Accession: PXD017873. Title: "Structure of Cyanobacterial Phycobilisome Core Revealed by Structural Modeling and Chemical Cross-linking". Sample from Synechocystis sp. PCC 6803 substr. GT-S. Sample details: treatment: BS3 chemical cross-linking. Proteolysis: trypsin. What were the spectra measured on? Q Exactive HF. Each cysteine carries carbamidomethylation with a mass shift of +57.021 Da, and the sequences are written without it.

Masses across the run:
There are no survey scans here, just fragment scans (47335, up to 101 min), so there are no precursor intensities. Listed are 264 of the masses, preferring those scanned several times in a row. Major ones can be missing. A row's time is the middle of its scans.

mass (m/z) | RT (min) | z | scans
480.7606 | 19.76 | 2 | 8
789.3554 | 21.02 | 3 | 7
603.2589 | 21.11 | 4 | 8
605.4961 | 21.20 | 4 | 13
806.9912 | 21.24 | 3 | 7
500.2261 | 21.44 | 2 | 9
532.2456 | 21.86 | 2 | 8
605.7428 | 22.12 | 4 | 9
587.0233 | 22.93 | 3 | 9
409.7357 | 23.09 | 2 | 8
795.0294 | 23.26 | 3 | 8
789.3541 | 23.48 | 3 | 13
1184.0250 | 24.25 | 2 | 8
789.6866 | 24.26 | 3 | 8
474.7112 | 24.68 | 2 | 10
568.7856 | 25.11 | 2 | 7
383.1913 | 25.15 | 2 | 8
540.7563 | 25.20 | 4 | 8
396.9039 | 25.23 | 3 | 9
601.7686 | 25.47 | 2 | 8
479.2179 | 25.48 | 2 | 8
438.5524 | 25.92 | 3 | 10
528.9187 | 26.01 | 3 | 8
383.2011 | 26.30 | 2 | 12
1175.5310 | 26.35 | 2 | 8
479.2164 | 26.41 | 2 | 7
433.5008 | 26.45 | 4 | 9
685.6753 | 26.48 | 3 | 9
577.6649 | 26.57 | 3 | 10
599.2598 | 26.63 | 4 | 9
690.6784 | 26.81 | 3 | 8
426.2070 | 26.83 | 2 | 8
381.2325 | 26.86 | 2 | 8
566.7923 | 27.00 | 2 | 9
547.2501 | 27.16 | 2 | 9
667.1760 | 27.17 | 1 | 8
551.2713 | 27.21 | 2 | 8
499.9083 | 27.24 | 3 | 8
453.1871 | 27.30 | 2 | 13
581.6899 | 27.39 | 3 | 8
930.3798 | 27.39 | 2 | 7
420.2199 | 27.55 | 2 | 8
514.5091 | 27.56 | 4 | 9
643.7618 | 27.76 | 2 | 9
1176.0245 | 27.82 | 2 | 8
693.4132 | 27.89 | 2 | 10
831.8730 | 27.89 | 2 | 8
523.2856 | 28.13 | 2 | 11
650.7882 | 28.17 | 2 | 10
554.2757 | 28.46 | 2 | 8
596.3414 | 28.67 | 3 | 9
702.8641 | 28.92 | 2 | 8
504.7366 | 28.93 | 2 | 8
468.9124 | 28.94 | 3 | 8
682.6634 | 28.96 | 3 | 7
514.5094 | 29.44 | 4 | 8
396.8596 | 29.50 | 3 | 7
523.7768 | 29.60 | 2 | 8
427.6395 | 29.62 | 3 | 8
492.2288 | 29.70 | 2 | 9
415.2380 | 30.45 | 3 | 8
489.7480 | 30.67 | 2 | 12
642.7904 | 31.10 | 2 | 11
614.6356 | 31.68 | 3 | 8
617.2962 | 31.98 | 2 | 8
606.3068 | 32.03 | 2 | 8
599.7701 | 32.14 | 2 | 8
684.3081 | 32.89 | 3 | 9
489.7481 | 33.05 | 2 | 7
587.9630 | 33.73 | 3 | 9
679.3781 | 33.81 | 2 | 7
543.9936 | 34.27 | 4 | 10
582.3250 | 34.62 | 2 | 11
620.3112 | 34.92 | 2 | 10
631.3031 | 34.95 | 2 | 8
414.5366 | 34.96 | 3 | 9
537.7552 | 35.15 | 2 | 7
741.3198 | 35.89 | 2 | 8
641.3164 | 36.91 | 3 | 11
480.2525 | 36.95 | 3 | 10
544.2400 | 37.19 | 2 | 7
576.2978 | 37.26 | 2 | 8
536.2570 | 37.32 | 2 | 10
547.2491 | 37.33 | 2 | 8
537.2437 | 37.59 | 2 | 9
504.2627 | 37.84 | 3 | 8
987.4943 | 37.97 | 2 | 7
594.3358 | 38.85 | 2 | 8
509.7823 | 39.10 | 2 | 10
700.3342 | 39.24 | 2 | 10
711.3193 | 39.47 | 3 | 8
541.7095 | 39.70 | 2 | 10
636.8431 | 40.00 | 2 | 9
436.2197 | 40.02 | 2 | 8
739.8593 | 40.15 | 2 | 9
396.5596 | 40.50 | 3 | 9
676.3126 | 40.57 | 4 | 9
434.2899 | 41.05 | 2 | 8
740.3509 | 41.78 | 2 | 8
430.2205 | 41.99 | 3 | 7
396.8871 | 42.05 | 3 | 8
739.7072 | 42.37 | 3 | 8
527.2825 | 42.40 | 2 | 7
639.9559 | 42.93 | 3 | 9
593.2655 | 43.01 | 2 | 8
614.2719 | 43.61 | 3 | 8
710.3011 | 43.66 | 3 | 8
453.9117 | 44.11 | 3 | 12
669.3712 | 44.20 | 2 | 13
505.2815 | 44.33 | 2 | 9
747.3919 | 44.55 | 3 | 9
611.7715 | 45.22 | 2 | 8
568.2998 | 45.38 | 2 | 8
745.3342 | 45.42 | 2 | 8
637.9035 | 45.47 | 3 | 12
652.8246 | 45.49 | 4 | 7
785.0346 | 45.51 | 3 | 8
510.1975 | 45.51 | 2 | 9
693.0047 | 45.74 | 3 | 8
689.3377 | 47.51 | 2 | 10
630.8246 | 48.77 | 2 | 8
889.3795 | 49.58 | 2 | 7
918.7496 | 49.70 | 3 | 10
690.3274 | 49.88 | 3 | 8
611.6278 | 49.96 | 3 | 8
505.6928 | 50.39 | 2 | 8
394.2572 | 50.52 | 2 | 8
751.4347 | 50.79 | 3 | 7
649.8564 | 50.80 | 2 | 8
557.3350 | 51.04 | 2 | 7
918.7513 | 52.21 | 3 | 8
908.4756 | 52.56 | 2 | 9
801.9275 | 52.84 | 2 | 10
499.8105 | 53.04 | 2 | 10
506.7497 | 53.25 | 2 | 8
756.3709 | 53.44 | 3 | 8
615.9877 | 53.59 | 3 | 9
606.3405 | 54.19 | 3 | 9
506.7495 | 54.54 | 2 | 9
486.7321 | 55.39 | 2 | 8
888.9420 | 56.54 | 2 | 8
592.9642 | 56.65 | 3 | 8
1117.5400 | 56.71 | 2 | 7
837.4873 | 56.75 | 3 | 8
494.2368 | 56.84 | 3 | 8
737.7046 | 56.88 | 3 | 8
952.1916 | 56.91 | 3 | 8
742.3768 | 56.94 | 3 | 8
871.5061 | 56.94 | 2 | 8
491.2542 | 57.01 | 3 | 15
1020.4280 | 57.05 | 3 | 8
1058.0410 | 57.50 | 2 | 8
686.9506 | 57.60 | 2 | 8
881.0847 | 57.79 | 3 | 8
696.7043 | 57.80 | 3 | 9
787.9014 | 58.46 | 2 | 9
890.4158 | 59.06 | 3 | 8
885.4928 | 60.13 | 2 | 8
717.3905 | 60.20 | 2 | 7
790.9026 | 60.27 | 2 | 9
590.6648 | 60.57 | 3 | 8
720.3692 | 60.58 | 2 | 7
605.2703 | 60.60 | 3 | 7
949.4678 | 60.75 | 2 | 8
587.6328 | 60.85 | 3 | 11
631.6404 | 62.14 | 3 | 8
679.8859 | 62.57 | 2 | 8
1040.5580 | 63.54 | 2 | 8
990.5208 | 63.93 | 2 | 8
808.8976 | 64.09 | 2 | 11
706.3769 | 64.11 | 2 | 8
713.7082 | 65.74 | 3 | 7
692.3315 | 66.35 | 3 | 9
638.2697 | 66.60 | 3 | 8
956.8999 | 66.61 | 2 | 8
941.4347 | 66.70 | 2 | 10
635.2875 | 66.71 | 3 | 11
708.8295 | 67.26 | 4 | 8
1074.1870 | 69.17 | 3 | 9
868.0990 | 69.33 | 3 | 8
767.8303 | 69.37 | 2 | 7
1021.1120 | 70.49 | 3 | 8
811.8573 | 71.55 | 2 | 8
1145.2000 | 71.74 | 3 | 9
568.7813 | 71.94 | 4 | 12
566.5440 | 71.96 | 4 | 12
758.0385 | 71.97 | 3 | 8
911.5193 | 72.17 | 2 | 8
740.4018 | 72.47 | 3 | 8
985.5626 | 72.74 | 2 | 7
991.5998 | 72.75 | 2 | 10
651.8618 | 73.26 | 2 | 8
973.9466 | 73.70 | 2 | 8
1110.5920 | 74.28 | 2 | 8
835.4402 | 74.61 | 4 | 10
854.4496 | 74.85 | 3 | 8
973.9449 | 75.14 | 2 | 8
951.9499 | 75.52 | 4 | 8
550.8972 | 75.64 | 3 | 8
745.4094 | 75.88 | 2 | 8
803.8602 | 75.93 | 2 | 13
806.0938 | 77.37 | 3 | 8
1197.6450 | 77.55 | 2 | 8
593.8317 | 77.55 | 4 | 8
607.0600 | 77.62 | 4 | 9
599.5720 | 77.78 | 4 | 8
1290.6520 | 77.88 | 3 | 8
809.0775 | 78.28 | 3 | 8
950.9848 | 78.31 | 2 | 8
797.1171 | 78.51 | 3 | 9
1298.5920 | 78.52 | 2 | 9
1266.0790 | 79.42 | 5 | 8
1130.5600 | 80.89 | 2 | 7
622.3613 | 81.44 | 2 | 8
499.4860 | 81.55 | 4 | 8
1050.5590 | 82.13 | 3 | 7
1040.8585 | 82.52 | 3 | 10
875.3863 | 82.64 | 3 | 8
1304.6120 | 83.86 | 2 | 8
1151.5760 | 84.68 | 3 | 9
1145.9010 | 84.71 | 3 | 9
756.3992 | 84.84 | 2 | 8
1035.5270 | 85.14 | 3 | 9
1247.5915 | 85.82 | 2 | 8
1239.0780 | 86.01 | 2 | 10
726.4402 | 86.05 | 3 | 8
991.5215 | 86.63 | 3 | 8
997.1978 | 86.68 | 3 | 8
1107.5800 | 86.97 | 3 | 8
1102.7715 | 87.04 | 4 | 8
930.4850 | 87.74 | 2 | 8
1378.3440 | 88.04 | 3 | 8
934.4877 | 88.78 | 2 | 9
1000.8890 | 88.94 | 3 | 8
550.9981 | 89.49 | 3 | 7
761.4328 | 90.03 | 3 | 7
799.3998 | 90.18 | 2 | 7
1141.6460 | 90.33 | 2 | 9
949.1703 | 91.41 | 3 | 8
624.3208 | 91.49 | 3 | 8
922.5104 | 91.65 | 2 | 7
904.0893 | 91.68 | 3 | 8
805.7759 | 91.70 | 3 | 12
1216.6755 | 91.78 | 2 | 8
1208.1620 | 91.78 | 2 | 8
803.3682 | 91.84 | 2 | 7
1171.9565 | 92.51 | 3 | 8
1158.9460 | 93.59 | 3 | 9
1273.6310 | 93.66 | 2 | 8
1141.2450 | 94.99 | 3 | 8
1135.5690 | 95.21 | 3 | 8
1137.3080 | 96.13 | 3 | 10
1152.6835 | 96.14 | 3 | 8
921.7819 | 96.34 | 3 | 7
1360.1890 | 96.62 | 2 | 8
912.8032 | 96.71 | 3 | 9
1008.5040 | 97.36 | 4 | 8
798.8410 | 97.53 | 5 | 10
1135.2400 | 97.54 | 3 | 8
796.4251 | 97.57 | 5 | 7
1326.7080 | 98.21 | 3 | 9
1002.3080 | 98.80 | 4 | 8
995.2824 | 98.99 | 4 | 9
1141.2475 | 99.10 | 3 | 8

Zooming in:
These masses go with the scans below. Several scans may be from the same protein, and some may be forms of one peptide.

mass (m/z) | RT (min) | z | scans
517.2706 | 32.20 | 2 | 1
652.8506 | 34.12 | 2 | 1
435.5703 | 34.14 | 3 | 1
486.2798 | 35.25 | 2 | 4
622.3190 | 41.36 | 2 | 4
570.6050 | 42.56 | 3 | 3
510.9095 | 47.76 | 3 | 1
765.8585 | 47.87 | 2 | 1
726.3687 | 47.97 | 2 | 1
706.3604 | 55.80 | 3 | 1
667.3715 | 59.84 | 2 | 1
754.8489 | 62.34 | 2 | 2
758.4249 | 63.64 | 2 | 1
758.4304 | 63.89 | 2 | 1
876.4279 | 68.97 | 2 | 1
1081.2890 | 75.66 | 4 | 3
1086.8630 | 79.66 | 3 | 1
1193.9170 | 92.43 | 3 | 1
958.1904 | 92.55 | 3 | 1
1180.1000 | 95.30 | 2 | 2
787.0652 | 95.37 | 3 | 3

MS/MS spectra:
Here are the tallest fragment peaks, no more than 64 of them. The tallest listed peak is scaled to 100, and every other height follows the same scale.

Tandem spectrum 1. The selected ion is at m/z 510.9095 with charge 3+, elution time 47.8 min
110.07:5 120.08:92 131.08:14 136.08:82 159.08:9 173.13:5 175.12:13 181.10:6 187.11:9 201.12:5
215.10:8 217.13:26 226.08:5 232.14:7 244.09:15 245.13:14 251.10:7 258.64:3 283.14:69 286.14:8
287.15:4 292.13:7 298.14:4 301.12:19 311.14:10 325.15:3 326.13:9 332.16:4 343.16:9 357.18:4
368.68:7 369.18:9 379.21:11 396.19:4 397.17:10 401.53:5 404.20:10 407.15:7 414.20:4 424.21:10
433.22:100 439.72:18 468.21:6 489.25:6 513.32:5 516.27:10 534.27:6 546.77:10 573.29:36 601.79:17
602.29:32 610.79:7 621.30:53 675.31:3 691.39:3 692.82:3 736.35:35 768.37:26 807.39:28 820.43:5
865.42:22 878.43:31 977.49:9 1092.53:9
Likeliest peptide: FYQDVAAYGHFGR (99%)
Peak identities: [(110.07, "imm(H)"), (120.08, "imm(F)"), (136.08, "imm(Y)"), (175.12, "y1"), (187.11, "int(DV-CO)"), (215.10, "int(DV)"), (232.14, "y2"), (244.09, "int(QD)"), (258.64, "y4(2+)"), (283.14, "a2"), (286.14, "int(DVA)"), (287.15, "y5(2+)"), (292.13, "int(YQ)"), (311.14, "b2"), (343.16, "int(QDV)"), (357.18, "int(DVAA)"), (368.68, "y6(2+)"), (379.21, "y3"), (404.20, "y7(2+)"), (407.15, "int(YQD)"), (414.20, "int(QDVA)"), (439.72, "y8(2+)"), (489.25, "y9(2+)"), (516.27, "y4"), (546.77, "y10(2+)"), (573.29, "y5"), (601.79, "y11-H2O(2+)"), (602.29, "y11-NH3(2+)"), (610.79, "y11(2+)"), (736.35, "y6"), (807.39, "y7"), (878.43, "y8"), (977.49, "y9"), (1092.53, "y10")]

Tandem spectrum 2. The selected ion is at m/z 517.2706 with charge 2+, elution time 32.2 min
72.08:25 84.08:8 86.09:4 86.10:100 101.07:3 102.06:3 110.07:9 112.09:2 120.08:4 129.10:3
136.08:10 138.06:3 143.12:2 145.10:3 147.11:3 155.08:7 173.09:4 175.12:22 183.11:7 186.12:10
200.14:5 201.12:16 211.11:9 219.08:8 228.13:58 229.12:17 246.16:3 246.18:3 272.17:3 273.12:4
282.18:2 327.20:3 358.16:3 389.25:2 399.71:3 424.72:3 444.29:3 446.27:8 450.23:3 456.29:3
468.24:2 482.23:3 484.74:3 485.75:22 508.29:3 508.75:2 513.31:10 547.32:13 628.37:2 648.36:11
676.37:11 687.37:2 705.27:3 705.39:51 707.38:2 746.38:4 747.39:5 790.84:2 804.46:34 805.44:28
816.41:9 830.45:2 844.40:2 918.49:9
Likeliest peptide: VEEYGPIAR (99%)
Peak identities: [(72.08, "imm(V)"), (86.10, "imm(L/I)"), (102.06, "imm(E)"), (112.09, "imm(R-NH3)"), (136.08, "imm(Y)"), (155.08, "int(GP)"), (175.12, "y1"), (201.12, "a2"), (211.11, "b2-H2O"), (229.12, "b2"), (246.16, "y2"), (282.18, "int(PIA)"), (358.16, "b3"), (456.29, "y4"), (508.75, "precursor-NH3(2+)"), (513.31, "y5"), (676.37, "y6")]
Likely also present: INVGTTGTIR/2 at m/z 516.30, with b2 228.13, b3 327.20, y3 389.25, y4 446.27, y5 547.32, y6 648.36, y7 705.39, y8 804.46, y9 918.49

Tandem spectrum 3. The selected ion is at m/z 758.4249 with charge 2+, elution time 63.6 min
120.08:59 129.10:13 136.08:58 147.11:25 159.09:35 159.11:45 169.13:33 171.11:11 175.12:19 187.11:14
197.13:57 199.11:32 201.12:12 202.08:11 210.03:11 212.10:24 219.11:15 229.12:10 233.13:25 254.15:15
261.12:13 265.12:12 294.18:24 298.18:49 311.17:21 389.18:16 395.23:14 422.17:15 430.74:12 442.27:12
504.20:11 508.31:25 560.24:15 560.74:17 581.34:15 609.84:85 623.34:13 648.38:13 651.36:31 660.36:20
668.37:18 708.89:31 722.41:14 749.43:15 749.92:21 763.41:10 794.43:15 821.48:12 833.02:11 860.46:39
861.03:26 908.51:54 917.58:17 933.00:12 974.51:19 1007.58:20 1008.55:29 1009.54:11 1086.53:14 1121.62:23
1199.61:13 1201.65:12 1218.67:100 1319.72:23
Likeliest peptide: VPTPNVSVVDLTFK (99%)
Peak identities: [(120.08, "imm(F)"), (129.10, "y1-H2O"), (147.11, "y1"), (159.11, "int(VS-CO)"), (169.13, "a2"), (171.11, "int(PT-CO)"), (187.11, "int(VS)"), (197.13, "b2"), (199.11, "int(PT)"), (201.12, "int(DL-CO)"), (212.10, "int(PN)"), (229.12, "int(DL)"), (294.18, "y2"), (298.18, "b3"), (311.17, "int(PNV)"), (395.23, "b4"), (508.31, "y4"), (609.84, "y11(2+)"), (623.34, "y5"), (651.36, "y12-H2O(2+)"), (660.36, "y12(2+)"), (708.89, "y13(2+)"), (722.41, "y6"), (749.43, "precursor-H2O(2+)"), (749.92, "precursor-H2O(2+)+i"), (821.48, "y7"), (908.51, "y8"), (1007.58, "y9"), (1121.62, "b11"), (1201.65, "y11-NH3"), (1218.67, "y11"), (1319.72, "y12")]

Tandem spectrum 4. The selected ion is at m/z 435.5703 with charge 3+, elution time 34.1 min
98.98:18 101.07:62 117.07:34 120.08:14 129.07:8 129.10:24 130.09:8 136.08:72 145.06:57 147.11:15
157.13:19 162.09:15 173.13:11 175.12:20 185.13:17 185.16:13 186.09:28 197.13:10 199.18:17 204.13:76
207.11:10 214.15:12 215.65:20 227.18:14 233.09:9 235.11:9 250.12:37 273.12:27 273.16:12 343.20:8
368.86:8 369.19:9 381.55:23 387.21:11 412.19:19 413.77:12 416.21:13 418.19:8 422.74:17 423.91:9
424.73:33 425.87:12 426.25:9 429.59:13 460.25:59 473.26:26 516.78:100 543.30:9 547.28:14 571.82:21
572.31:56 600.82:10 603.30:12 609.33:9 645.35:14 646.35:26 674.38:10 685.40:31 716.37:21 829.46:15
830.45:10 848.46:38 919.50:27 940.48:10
Likeliest peptide: SGQLAYLRPDGK (99%)
Peak identities: [(101.07, "imm(Q)"), (117.07, "a2"), (129.10, "y1-H2O"), (130.09, "y1-NH3"), (136.08, "imm(Y)"), (145.06, "b2"), (147.11, "y1"), (157.13, "int(LA-CO)"), (185.13, "int(LA)"), (186.09, "int(GQ)"), (204.13, "y2"), (207.11, "int(AY-CO)"), (235.11, "int(AY)"), (273.12, "b3"), (343.20, "y6(2+)"), (416.21, "y4"), (424.73, "y7(2+)"), (460.25, "y8(2+)"), (571.82, "y10-H2O(2+)"), (572.31, "y5"), (600.82, "y11-NH3(2+)"), (609.33, "y11(2+)"), (685.40, "y6"), (830.45, "y7-H2O"), (848.46, "y7"), (919.50, "y8")]

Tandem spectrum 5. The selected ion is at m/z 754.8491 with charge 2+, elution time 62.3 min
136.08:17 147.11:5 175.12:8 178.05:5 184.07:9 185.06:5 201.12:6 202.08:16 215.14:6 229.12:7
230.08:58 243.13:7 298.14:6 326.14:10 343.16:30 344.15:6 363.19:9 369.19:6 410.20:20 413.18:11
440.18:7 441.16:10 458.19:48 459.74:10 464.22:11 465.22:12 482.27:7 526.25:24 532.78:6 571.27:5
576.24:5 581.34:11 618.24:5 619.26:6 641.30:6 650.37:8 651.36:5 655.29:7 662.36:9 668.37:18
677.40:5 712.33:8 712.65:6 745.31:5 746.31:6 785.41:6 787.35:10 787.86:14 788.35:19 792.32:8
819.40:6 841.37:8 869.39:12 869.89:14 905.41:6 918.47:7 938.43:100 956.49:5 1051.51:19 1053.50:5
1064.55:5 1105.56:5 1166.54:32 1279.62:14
Likeliest peptide: NDLDLPWEYTDK (99%)
Peak identities: [(136.08, "imm(Y)"), (147.11, "y1"), (201.12, "int(DL-CO)"), (202.08, "a2"), (229.12, "int(DL)"), (230.08, "b2"), (326.14, "b3-NH3"), (343.16, "b3"), (363.19, "y3"), (413.18, "int(PWE)"), (440.18, "b4-H2O"), (441.16, "b4-NH3"), (458.19, "b4"), (526.25, "y4"), (571.27, "b5"), (576.24, "int(PWEY)"), (655.29, "y5"), (792.32, "int(PWEYTD)"), (841.37, "y6"), (938.43, "y7"), (1051.51, "y8"), (1166.54, "y9"), (1279.62, "y10")]

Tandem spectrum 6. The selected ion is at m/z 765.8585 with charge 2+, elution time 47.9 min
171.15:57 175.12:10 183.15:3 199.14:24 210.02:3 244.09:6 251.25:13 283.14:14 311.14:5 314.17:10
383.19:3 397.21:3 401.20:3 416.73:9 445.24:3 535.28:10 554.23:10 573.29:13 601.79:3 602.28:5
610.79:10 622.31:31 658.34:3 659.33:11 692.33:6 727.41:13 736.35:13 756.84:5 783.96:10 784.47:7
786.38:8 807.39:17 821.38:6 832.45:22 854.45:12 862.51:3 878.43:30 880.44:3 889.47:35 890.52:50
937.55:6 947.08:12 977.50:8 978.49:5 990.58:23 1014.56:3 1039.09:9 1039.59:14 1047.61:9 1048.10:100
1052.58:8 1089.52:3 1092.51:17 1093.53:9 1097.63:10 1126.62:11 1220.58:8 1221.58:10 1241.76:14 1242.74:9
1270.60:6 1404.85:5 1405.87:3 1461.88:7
Same neutral mass as scan 1, in a different charge state and at about the same time. The peaks in common include scan 1's y1, y5, y6, y7, y8, y9, y10 and y11(2+).
Likeliest peptide: FYQDVAAYGHFGR (99%)
Peak identities: [(175.12, "y1"), (283.14, "a2"), (311.14, "b2"), (554.23, "b4"), (573.29, "y5"), (601.79, "y11-H2O(2+)"), (602.28, "y11-NH3(2+)"), (610.79, "y11(2+)"), (692.33, "y12(2+)"), (736.35, "y6"), (807.39, "y7"), (878.43, "y8"), (977.50, "y9"), (1092.51, "y10"), (1220.58, "y11"), (1221.58, "y11+i")]

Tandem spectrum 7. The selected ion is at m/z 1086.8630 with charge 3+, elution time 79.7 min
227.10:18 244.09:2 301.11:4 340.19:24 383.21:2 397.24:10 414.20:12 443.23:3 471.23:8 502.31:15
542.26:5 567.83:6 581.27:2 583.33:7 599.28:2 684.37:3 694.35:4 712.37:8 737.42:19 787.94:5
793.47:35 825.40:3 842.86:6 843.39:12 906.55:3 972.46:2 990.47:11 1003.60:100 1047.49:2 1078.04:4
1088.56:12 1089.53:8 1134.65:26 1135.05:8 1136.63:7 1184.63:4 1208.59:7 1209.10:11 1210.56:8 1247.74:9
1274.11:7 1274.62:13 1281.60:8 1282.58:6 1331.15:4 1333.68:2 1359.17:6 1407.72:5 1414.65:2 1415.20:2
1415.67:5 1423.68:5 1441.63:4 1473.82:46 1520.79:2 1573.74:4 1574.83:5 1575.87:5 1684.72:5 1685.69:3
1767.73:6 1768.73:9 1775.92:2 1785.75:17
Likeliest peptide: IGAGDQGLMFGYACNETPELMPLPISLAHR (99%)
Peak identities: [(227.10, "int(PE)"), (244.09, "int(DQ)"), (301.11, "int(GDQ)"), (340.19, "int(PEL)"), (383.21, "y3"), (397.24, "y7(2+)"), (414.20, "b5"), (471.23, "int(PELM)"), (502.31, "y9(2+)"), (542.26, "b6"), (567.83, "y10(2+)"), (581.27, "b7-H2O"), (583.33, "y5"), (599.28, "b7"), (684.37, "a8"), (694.35, "b8-H2O"), (712.37, "b8"), (737.42, "y13(2+)"), (787.94, "y14(2+)"), (793.47, "y7"), (825.40, "b9-H2O"), (843.39, "b9"), (906.55, "y8"), (972.46, "b10-H2O"), (990.47, "b10"), (1003.60, "y9"), (1047.49, "b11"), (1134.65, "y10"), (1135.05, "y20(2+)"), (1208.59, "y21(2+)"), (1209.10, "y21(2+)+i"), (1210.56, "b12"), (1247.74, "y11"), (1274.11, "y22(2+)"), (1274.62, "y22(2+)+i"), (1281.60, "b13"), (1359.17, "y24(2+)"), (1441.63, "b14"), (1473.82, "y13"), (1684.72, "b16"), (1767.73, "b17-H2O"), (1768.73, "b17-NH3"), (1785.75, "b17")]

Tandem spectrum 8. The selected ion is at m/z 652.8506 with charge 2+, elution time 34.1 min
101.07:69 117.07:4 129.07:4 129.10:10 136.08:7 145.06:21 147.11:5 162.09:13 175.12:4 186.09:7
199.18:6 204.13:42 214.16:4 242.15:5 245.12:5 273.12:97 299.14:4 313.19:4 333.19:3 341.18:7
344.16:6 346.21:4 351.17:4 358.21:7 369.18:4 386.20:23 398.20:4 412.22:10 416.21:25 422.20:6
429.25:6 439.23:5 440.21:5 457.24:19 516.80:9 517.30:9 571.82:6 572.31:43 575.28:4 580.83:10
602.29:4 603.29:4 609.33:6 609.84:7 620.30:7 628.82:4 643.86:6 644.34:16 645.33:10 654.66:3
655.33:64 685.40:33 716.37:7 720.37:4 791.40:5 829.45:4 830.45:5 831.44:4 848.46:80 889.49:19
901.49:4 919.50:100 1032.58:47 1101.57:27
Same neutral mass as scan 4, at another charge and at about the same time. Shared peaks include that scan's y1, y2, y4, y5, y6, y7, y8 and y11(2+).
Likeliest peptide: SGQLAYLRPDGK (99%)
Peak identities: [(101.07, "imm(Q)"), (117.07, "a2"), (129.10, "y1-H2O"), (136.08, "imm(Y)"), (145.06, "b2"), (147.11, "y1"), (186.09, "int(GQ)"), (204.13, "y2"), (214.16, "int(QL-CO)"), (242.15, "int(QL)"), (245.12, "a3"), (273.12, "b3"), (313.19, "int(QLA)"), (358.21, "a4"), (369.18, "b4-NH3"), (386.20, "b4"), (398.20, "y4-H2O"), (416.21, "y4"), (429.25, "a5"), (439.23, "b5-H2O"), (440.21, "b5-NH3"), (457.24, "b5"), (516.80, "y9(2+)"), (517.30, "y9(2+)+i"), (571.82, "y10-H2O(2+)"), (572.31, "y5"), (580.83, "y10(2+)"), (602.29, "b6-H2O"), (609.33, "y11(2+)"), (609.84, "y11(2+)+i"), (620.30, "b6"), (685.40, "y6"), (830.45, "y7-H2O"), (831.44, "y7-NH3"), (848.46, "y7"), (889.49, "b8"), (901.49, "y8-H2O"), (919.50, "y8"), (1032.58, "y9"), (1101.57, "b10")]

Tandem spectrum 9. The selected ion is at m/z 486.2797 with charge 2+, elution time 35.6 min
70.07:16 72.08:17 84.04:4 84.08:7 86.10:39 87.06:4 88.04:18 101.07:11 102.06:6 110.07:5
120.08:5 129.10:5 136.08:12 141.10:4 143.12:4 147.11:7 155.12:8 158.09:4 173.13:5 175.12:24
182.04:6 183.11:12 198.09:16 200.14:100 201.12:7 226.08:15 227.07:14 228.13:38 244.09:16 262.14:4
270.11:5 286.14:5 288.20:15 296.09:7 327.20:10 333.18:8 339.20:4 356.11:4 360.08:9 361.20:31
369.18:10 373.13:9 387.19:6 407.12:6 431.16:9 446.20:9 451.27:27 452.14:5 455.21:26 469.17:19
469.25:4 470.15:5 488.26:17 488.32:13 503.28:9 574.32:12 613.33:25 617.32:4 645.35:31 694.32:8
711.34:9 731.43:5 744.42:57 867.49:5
Likeliest peptide: NIVAAGLADK (99%)
Peak identities: [(72.08, "imm(V)"), (84.08, "imm(K-NH3)"), (86.10, "imm(L/I)"), (87.06, "a1"), (88.04, "imm(D)"), (129.10, "y1-H2O"), (147.11, "y1"), (200.14, "a2"), (228.13, "b2"), (262.14, "y2"), (327.20, "b3"), (333.18, "y3"), (451.27, "b5-H2O"), (503.28, "y5"), (574.32, "y6"), (645.35, "y7"), (744.42, "y8")]

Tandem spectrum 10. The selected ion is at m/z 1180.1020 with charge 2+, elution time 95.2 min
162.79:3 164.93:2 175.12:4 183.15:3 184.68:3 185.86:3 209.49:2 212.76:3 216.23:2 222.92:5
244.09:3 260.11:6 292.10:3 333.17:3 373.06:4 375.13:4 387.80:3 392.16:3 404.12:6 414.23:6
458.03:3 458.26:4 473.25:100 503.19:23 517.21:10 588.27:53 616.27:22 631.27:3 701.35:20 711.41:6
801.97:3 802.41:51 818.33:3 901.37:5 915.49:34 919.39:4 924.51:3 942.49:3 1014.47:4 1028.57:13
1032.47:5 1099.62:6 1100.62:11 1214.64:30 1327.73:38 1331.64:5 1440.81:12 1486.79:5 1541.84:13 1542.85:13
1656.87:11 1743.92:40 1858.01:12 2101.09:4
Likeliest peptide: VCDQISDTILDALLTLDPNSR (90%)
Peak identities: [(175.12, "y1"), (244.09, "int(DQ)"), (260.11, "b2"), (375.13, "b3"), (404.12, "int(CDQ)"), (473.25, "y4"), (503.19, "b4"), (517.21, "int(CDQI)"), (588.27, "y5"), (616.27, "b5"), (701.35, "y6"), (802.41, "y7"), (818.33, "b7"), (901.37, "b8-H2O"), (915.49, "y8"), (919.39, "b8"), (1014.47, "b9-H2O"), (1028.57, "y9"), (1032.47, "b9"), (1099.62, "y10"), (1214.64, "y11"), (1327.73, "y12"), (1331.64, "b12"), (1440.81, "y13"), (1541.84, "y14"), (1542.85, "y14+i"), (1656.87, "y15"), (1743.92, "y16")]

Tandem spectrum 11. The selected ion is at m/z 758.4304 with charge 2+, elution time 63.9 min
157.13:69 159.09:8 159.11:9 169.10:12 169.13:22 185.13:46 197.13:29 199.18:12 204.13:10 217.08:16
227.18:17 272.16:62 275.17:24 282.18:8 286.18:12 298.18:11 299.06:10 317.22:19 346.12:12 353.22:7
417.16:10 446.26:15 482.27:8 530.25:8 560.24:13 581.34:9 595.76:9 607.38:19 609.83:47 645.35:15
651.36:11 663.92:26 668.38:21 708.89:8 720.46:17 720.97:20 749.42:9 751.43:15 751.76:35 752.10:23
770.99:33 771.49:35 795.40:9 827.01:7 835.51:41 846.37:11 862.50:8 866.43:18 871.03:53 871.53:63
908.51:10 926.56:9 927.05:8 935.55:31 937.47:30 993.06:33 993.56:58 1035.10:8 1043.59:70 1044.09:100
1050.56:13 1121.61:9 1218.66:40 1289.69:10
Same precursor as scan 3 and at about the same time. The peaks in common include that scan's b2, b3, b11, y8, y11, y11(2+) and y13(2+).
Likeliest peptide: VPTPNVSVVDLTFK (85%)
Peak identities: [(169.13, "a2"), (197.13, "b2"), (298.18, "b3"), (609.83, "y11(2+)"), (651.36, "y12-H2O(2+)"), (708.89, "y13(2+)"), (749.42, "precursor-H2O(2+)"), (908.51, "y8"), (1121.61, "b11"), (1218.66, "y11")]

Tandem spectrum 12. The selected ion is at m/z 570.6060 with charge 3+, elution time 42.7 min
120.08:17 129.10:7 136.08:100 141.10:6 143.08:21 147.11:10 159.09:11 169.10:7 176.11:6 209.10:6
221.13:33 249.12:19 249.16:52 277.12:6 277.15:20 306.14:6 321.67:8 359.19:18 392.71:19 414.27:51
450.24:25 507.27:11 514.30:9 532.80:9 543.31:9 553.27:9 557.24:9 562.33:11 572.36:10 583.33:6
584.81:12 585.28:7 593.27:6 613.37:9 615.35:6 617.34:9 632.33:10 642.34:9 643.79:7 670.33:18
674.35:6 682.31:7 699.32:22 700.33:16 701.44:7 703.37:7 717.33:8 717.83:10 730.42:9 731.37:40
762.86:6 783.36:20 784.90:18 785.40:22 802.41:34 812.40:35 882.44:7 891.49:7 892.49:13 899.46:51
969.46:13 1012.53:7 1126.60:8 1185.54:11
Likeliest peptide: YLFTSESVTEGHPDK (99%)
Peak identities: [(120.08, "imm(F)"), (129.10, "y1-H2O"), (136.08, "imm(Y)"), (147.11, "y1"), (249.16, "a2"), (277.15, "b2"), (359.19, "y3"), (553.27, "y5"), (593.27, "y11(2+)"), (643.79, "y12(2+)"), (682.31, "y6"), (717.33, "y13(2+)"), (717.83, "y13(2+)+i"), (783.36, "y7"), (882.44, "y8"), (969.46, "y9"), (1185.54, "y11")]

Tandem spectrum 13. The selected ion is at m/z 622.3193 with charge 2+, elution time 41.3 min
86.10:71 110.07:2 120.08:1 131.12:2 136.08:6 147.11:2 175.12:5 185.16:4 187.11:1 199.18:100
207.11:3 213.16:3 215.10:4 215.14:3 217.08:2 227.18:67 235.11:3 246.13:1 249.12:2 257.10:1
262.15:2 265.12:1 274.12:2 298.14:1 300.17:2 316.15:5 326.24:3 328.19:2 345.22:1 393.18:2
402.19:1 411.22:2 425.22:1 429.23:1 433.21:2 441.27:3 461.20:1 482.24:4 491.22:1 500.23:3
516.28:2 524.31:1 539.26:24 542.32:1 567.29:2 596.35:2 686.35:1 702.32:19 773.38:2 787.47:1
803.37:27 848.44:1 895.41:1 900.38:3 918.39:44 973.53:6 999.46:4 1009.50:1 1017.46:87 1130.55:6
Likeliest peptide: IIVDTYGGYSR (99%)
Peak identities: [(86.10, "imm(L/I)"), (136.08, "imm(Y)"), (175.12, "y1"), (185.16, "int(IV-CO)"), (187.11, "int(VD-CO)"), (199.18, "a2"), (213.16, "int(IV)"), (215.10, "int(VD)"), (217.08, "int(DT)"), (227.18, "b2"), (262.15, "y2"), (265.12, "int(TY)"), (298.14, "int(VDT-H2O)"), (316.15, "int(VDT)"), (326.24, "b3"), (328.19, "int(IVD)"), (393.18, "y7-H2O(2+)"), (402.19, "y7(2+)"), (425.22, "y3"), (429.23, "int(IVDT)"), (441.27, "b4"), (482.24, "y4"), (500.23, "y9-H2O(2+)"), (524.31, "b5-H2O"), (539.26, "y5"), (542.32, "b5"), (702.32, "y6"), (803.37, "y7"), (900.38, "y8-H2O"), (918.39, "y8"), (999.46, "y9-H2O"), (1017.46, "y9"), (1130.55, "y10")]

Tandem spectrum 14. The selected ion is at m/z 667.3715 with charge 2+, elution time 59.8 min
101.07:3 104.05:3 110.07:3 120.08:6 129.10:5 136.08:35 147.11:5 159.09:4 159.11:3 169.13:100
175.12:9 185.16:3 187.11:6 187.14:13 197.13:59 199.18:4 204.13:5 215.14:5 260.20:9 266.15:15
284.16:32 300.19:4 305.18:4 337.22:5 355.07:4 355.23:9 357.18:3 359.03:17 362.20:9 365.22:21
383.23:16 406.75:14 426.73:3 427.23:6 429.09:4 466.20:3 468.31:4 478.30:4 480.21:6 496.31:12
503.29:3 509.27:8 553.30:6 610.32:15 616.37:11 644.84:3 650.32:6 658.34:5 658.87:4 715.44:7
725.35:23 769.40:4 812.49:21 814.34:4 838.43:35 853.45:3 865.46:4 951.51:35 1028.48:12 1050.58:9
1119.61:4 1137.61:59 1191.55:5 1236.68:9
Likeliest peptide: PVSVLIDTFGTGK (99%)
Peak identities: [(120.08, "imm(F)"), (129.10, "y1-H2O"), (147.11, "y1"), (169.13, "a2"), (187.11, "y2-NH3"), (197.13, "b2"), (204.13, "y2"), (266.15, "b3-H2O"), (284.16, "b3"), (300.19, "int(SVL)"), (305.18, "y3"), (355.23, "a4"), (362.20, "y4"), (365.22, "b4-H2O"), (383.23, "b4"), (468.31, "a5"), (478.30, "b5-H2O"), (496.31, "b5"), (509.27, "y5"), (610.32, "y6"), (725.35, "y7"), (838.43, "y8"), (951.51, "y9"), (1050.58, "y10"), (1119.61, "y11-H2O"), (1137.61, "y11"), (1236.68, "y12")]

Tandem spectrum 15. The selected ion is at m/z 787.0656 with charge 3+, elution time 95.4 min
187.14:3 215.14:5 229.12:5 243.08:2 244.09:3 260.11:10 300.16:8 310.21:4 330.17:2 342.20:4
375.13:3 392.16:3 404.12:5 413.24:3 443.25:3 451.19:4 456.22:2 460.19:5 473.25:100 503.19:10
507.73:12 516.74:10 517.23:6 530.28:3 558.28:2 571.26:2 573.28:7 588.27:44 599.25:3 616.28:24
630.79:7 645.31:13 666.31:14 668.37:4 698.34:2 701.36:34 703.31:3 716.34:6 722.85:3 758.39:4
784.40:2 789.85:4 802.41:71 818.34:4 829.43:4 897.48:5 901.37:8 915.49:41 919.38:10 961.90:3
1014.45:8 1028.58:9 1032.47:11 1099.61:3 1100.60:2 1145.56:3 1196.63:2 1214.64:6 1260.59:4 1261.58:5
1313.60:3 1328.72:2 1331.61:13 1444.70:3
Same neutral mass as scan 10, in a different charge state and at about the same time. Shared peaks include that scan's y4, y5, y6, y7, y8, y9, y10 and y11.
Likeliest peptide: VCDQISDTILDALLTLDPNSR (99%)
Peak identities: [(187.14, "int(TI-CO)"), (215.14, "int(TI)"), (229.12, "int(LD)"), (244.09, "int(DQ)"), (260.11, "b2"), (300.16, "int(LDA)"), (330.17, "int(DTI)"), (342.20, "int(ILD)"), (375.13, "b3"), (404.12, "int(CDQ)"), (413.24, "int(ILDA)"), (443.25, "int(DTIL)"), (456.22, "y4-NH3"), (473.25, "y4"), (503.19, "b4"), (588.27, "y5"), (599.25, "b5-NH3"), (616.28, "b5"), (701.36, "y6"), (703.31, "b6"), (784.40, "y7-H2O"), (802.41, "y7"), (818.34, "b7"), (897.48, "y8-H2O"), (901.37, "b8-H2O"), (915.49, "y8"), (919.38, "b8"), (1014.45, "b9-H2O"), (1028.58, "y9"), (1032.47, "b9"), (1099.61, "y10"), (1145.56, "b10"), (1196.63, "y11-H2O"), (1214.64, "y11"), (1260.59, "b11"), (1261.58, "b11+i"), (1313.60, "b12-H2O"), (1331.61, "b12"), (1444.70, "b13")]

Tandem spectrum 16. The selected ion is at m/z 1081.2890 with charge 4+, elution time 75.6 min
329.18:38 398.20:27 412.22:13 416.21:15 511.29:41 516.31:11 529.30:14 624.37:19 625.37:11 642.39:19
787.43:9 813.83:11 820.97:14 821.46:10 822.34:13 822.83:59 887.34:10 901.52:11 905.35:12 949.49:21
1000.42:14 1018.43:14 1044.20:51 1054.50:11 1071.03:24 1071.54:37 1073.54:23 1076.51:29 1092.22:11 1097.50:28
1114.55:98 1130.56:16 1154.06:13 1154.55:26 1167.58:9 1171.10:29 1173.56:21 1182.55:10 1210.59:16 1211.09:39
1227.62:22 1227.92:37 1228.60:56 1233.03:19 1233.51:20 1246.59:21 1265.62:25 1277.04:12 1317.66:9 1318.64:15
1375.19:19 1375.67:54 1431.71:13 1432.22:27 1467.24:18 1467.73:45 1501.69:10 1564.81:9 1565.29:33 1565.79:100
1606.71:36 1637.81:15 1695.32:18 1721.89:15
Likeliest peptide: TQVSILYEDGSPVAIDTILISTQHDEHIGDITDNDAVQAK (90%)
Peak identities: [(329.18, "b3"), (398.20, "b4-H2O"), (416.21, "b4"), (511.29, "b5-H2O"), (516.31, "y5"), (529.30, "b5"), (624.37, "b6-H2O"), (642.39, "b6"), (787.43, "b7-H2O"), (1097.50, "y20(2+)"), (1154.06, "y21(2+)"), (1210.59, "y22(2+)"), (1211.09, "y22(2+)+i"), (1228.60, "y12-H2O"), (1246.59, "y12"), (1317.66, "y24(2+)"), (1375.19, "y25(2+)"), (1431.71, "y26(2+)"), (1432.22, "y26(2+)+i"), (1467.24, "y27(2+)"), (1467.73, "y27(2+)+i"), (1565.29, "y29(2+)"), (1565.79, "y29(2+)+i")]

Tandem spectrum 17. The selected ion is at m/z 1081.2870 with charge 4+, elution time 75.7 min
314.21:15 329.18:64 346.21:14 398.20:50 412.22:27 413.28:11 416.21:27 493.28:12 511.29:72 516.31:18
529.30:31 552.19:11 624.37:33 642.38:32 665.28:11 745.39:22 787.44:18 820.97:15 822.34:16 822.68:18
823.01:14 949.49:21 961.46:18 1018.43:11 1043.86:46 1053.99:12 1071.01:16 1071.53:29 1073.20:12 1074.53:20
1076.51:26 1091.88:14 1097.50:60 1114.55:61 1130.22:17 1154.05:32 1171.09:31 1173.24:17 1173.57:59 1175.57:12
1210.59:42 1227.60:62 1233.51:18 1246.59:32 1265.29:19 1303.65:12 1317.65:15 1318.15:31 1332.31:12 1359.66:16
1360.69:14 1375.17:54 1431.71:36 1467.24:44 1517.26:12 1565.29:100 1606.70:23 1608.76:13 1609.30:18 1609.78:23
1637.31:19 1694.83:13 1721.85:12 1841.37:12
The same precursor as scan 16 and at about the same time. Shared peaks include that scan's y20(2+), y21(2+), y22(2+), y24(2+), y25(2+), y26(2+), y27(2+) and y29(2+).
Likeliest peptide: TQVSILYEDGSPVAIDTILISTQHDEHIGDITDNDAVQAK (99%)
Peak identities: [(314.21, "int(SIL)"), (329.18, "b3"), (346.21, "y3"), (398.20, "b4-H2O"), (413.28, "int(VSIL)"), (416.21, "b4"), (511.29, "b5-H2O"), (516.31, "y5"), (529.30, "b5"), (624.37, "b6-H2O"), (642.38, "b6"), (745.39, "y7"), (787.44, "b7-H2O"), (961.46, "y9"), (1043.86, "y29(3+)"), (1053.99, "y19(2+)"), (1074.53, "y10"), (1091.88, "y31(3+)"), (1097.50, "y20(2+)"), (1130.22, "y32(3+)"), (1154.05, "y21(2+)"), (1173.24, "y33(3+)"), (1173.57, "y33(3+)+i"), (1175.57, "b11-H2O"), (1210.59, "y22(2+)"), (1227.60, "y34(3+)"), (1246.59, "y12"), (1265.29, "y35(3+)"), (1317.65, "y24(2+)"), (1318.15, "y24(2+)+i"), (1359.66, "y13"), (1375.17, "y25(2+)"), (1431.71, "y26(2+)"), (1467.24, "y27(2+)"), (1565.29, "y29(2+)"), (1608.76, "y15-NH3"), (1609.78, "y15-NH3+i"), (1637.31, "y31(2+)"), (1694.83, "y32(2+)")]

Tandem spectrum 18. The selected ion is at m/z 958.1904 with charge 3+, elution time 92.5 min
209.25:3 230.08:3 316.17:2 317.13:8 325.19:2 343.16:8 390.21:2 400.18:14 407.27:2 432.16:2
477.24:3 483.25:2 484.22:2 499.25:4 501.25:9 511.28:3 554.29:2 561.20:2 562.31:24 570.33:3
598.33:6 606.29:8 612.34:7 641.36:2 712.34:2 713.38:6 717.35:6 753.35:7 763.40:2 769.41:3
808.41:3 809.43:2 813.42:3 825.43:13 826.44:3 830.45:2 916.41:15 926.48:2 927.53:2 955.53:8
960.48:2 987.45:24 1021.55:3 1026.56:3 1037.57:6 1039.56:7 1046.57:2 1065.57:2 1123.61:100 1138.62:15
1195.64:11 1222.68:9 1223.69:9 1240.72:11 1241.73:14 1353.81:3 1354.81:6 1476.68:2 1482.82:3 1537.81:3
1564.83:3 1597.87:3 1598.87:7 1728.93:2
Likeliest peptide: IAMANPQVTLVGINDLVPASNLAYLFK (99%)
Peak identities: [(230.08, "int(ND)"), (316.17, "b3"), (317.13, "int(MAN)"), (325.19, "int(PQV)"), (343.16, "int(IND)"), (400.18, "int(GIND)"), (407.27, "y3"), (484.22, "b5-NH3"), (501.25, "b5"), (554.29, "int(PASNLA)"), (562.31, "y10(2+)"), (570.33, "y4"), (641.36, "y5"), (808.41, "b8-NH3"), (825.43, "b8"), (926.48, "b9"), (955.53, "y8"), (1021.55, "b10-H2O"), (1026.56, "y9"), (1039.56, "b10"), (1123.61, "y10"), (1138.62, "b11"), (1195.64, "b12"), (1222.68, "y11"), (1223.69, "y11+i"), (1537.81, "b15"), (1564.83, "y14")]

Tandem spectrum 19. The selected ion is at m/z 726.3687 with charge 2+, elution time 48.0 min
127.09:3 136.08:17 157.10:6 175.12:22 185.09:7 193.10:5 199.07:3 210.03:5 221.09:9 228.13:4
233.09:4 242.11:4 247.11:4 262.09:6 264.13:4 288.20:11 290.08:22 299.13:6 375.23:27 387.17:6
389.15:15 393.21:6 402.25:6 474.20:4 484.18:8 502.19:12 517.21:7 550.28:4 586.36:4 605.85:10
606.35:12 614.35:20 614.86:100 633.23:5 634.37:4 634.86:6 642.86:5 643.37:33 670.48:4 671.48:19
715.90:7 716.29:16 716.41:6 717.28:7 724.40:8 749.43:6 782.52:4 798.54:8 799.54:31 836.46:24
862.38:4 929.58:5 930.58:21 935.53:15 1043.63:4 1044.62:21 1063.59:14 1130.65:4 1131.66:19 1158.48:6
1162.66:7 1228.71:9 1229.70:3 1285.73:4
Likeliest peptide: CEVQVSYAIGVAR (99%)
Peak identities: [(136.08, "imm(Y)"), (175.12, "y1"), (228.13, "int(GVA)"), (262.09, "a2"), (290.08, "b2"), (389.15, "b3"), (402.25, "y4"), (517.21, "b4"), (586.36, "y6"), (749.43, "y7"), (836.46, "y8"), (935.53, "y9"), (1063.59, "y10"), (1162.66, "y11")]

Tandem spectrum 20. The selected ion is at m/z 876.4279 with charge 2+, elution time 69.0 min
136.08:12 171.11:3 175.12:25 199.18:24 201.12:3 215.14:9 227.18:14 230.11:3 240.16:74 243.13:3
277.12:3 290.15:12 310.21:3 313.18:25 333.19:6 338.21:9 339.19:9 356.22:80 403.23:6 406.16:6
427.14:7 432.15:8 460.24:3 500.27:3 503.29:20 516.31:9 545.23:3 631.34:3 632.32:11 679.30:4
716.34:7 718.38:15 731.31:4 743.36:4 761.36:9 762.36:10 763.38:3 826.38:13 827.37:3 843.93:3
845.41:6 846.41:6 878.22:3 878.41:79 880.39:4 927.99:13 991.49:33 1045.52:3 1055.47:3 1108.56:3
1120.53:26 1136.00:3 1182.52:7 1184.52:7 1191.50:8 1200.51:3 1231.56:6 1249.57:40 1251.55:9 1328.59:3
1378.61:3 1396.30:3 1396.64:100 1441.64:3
Likeliest peptide: no confident match

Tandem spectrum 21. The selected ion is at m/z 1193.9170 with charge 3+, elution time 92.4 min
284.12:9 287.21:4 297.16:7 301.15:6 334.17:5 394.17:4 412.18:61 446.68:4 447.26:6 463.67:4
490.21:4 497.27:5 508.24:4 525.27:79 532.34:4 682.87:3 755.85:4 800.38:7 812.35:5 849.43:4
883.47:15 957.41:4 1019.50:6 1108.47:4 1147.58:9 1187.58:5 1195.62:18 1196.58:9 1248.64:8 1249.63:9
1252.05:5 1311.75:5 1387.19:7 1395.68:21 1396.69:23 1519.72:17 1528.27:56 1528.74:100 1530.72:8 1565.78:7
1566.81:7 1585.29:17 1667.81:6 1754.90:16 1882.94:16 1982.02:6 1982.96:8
Likeliest peptide: N(deam)PAQLPWGDLGADYVVESTGLFTTYATAENHLK (85%)
Peak identities: [(284.12, "b3"), (297.16, "int(PAQ)"), (394.17, "b4-H2O"), (412.18, "b4"), (497.27, "a5"), (508.24, "b5-NH3"), (525.27, "b5"), (883.47, "y8"), (1147.58, "y10"), (1248.64, "y11"), (1249.63, "y11+i"), (1395.68, "y12"), (1396.69, "y12+i"), (1519.72, "y28-NH3(2+)"), (1528.27, "y28(2+)"), (1565.78, "y14"), (1882.94, "y17"), (1982.02, "y18")]

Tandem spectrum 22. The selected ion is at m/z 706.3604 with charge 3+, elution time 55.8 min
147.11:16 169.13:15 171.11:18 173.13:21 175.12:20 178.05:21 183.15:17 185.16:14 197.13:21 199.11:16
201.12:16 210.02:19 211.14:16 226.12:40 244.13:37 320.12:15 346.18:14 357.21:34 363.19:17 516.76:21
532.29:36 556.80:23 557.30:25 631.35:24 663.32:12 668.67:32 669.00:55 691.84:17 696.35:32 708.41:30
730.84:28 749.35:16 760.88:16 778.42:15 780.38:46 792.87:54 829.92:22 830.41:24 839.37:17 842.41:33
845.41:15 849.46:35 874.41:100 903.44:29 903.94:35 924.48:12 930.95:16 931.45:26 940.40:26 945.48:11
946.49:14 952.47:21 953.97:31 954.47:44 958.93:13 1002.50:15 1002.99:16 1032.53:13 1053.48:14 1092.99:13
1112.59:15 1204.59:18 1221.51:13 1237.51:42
Likeliest peptide: IPTFVVGVNHLNYNADTDK (99%)
Peak identities: [(147.11, "y1"), (183.15, "a2"), (211.14, "b2"), (244.13, "y2-H2O"), (346.18, "int(PTF)"), (363.19, "y3"), (668.67, "y18(3+)"), (730.84, "y13(2+)"), (780.38, "y14(2+)"), (829.92, "y15(2+)"), (903.44, "y16(2+)"), (903.94, "y16(2+)+i"), (940.40, "y8"), (953.97, "y17(2+)"), (954.47, "y17(2+)+i"), (1002.50, "y18(2+)"), (1053.48, "y9")]

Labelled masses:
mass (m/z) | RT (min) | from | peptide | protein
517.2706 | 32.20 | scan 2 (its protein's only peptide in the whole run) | VEEYGPIAR | kaiC1 (rests on one peptide)
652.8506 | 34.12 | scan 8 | SGQLAYLRPDGK | metK
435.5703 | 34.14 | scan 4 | SGQLAYLRPDGK | metK
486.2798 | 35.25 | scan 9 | NIVAAGLADK | metK
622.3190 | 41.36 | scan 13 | IIVDTYGGYSR | metK
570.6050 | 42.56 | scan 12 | YLFTSESVTEGHPDK | metK
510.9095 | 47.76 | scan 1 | FYQDVAAYGHFGR | metK
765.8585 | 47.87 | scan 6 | FYQDVAAYGHFGR | metK
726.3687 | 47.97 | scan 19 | CEVQVSYAIGVAR | metK
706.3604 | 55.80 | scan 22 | IPTFVVGVNHLNYNADTDK | gap1
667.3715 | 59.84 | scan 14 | PVSVLIDTFGTGK | metK
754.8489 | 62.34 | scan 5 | NDLDLPWEYTDK | metK
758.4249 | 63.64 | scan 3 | VPTPNVSVVDLTFK | gap1
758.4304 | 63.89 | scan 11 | VPTPNVSVVDLTFK | gap1
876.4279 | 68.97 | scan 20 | unassigned | -
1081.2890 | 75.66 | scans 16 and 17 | TQVSILYEDGSPVAIDTILISTQHDEHIGDITDNDAVQAK | metK
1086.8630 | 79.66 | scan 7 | IGAGDQGLMFGYACNETPELMPLPISLAHR | metK
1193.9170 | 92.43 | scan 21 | N(deam)PAQLPWGDLGADYVVESTGLFTTYATAENHLK | gap1
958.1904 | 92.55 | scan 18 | IAMANPQVTLVGINDLVPASNLAYLFK | gap1
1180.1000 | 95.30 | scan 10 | VCDQISDTILDALLTLDPNSR | metK
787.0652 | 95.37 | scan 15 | VCDQISDTILDALLTLDPNSR | metK

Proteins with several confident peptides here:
- Scans 1, 4, 5, 6, 7, 8, 9, 10, 12, 13, 14, 15, 16, 17 and 19: 11 peptides of S-adenosylmethionine synthase (metK, P72871). These scans cover residues 11-46, 132-161, 172-223, 274-284, 312-347 and 385-409 of its 426 residues.
- Scans 3, 11, 18, 21 and 22: 4 peptides of Glyceraldehyde-3-phosphate dehydrogenase 1 (gap1, P49433). These scans cover residues 19-45, 78-110, 128-146 and 236-249 of its 339 residues.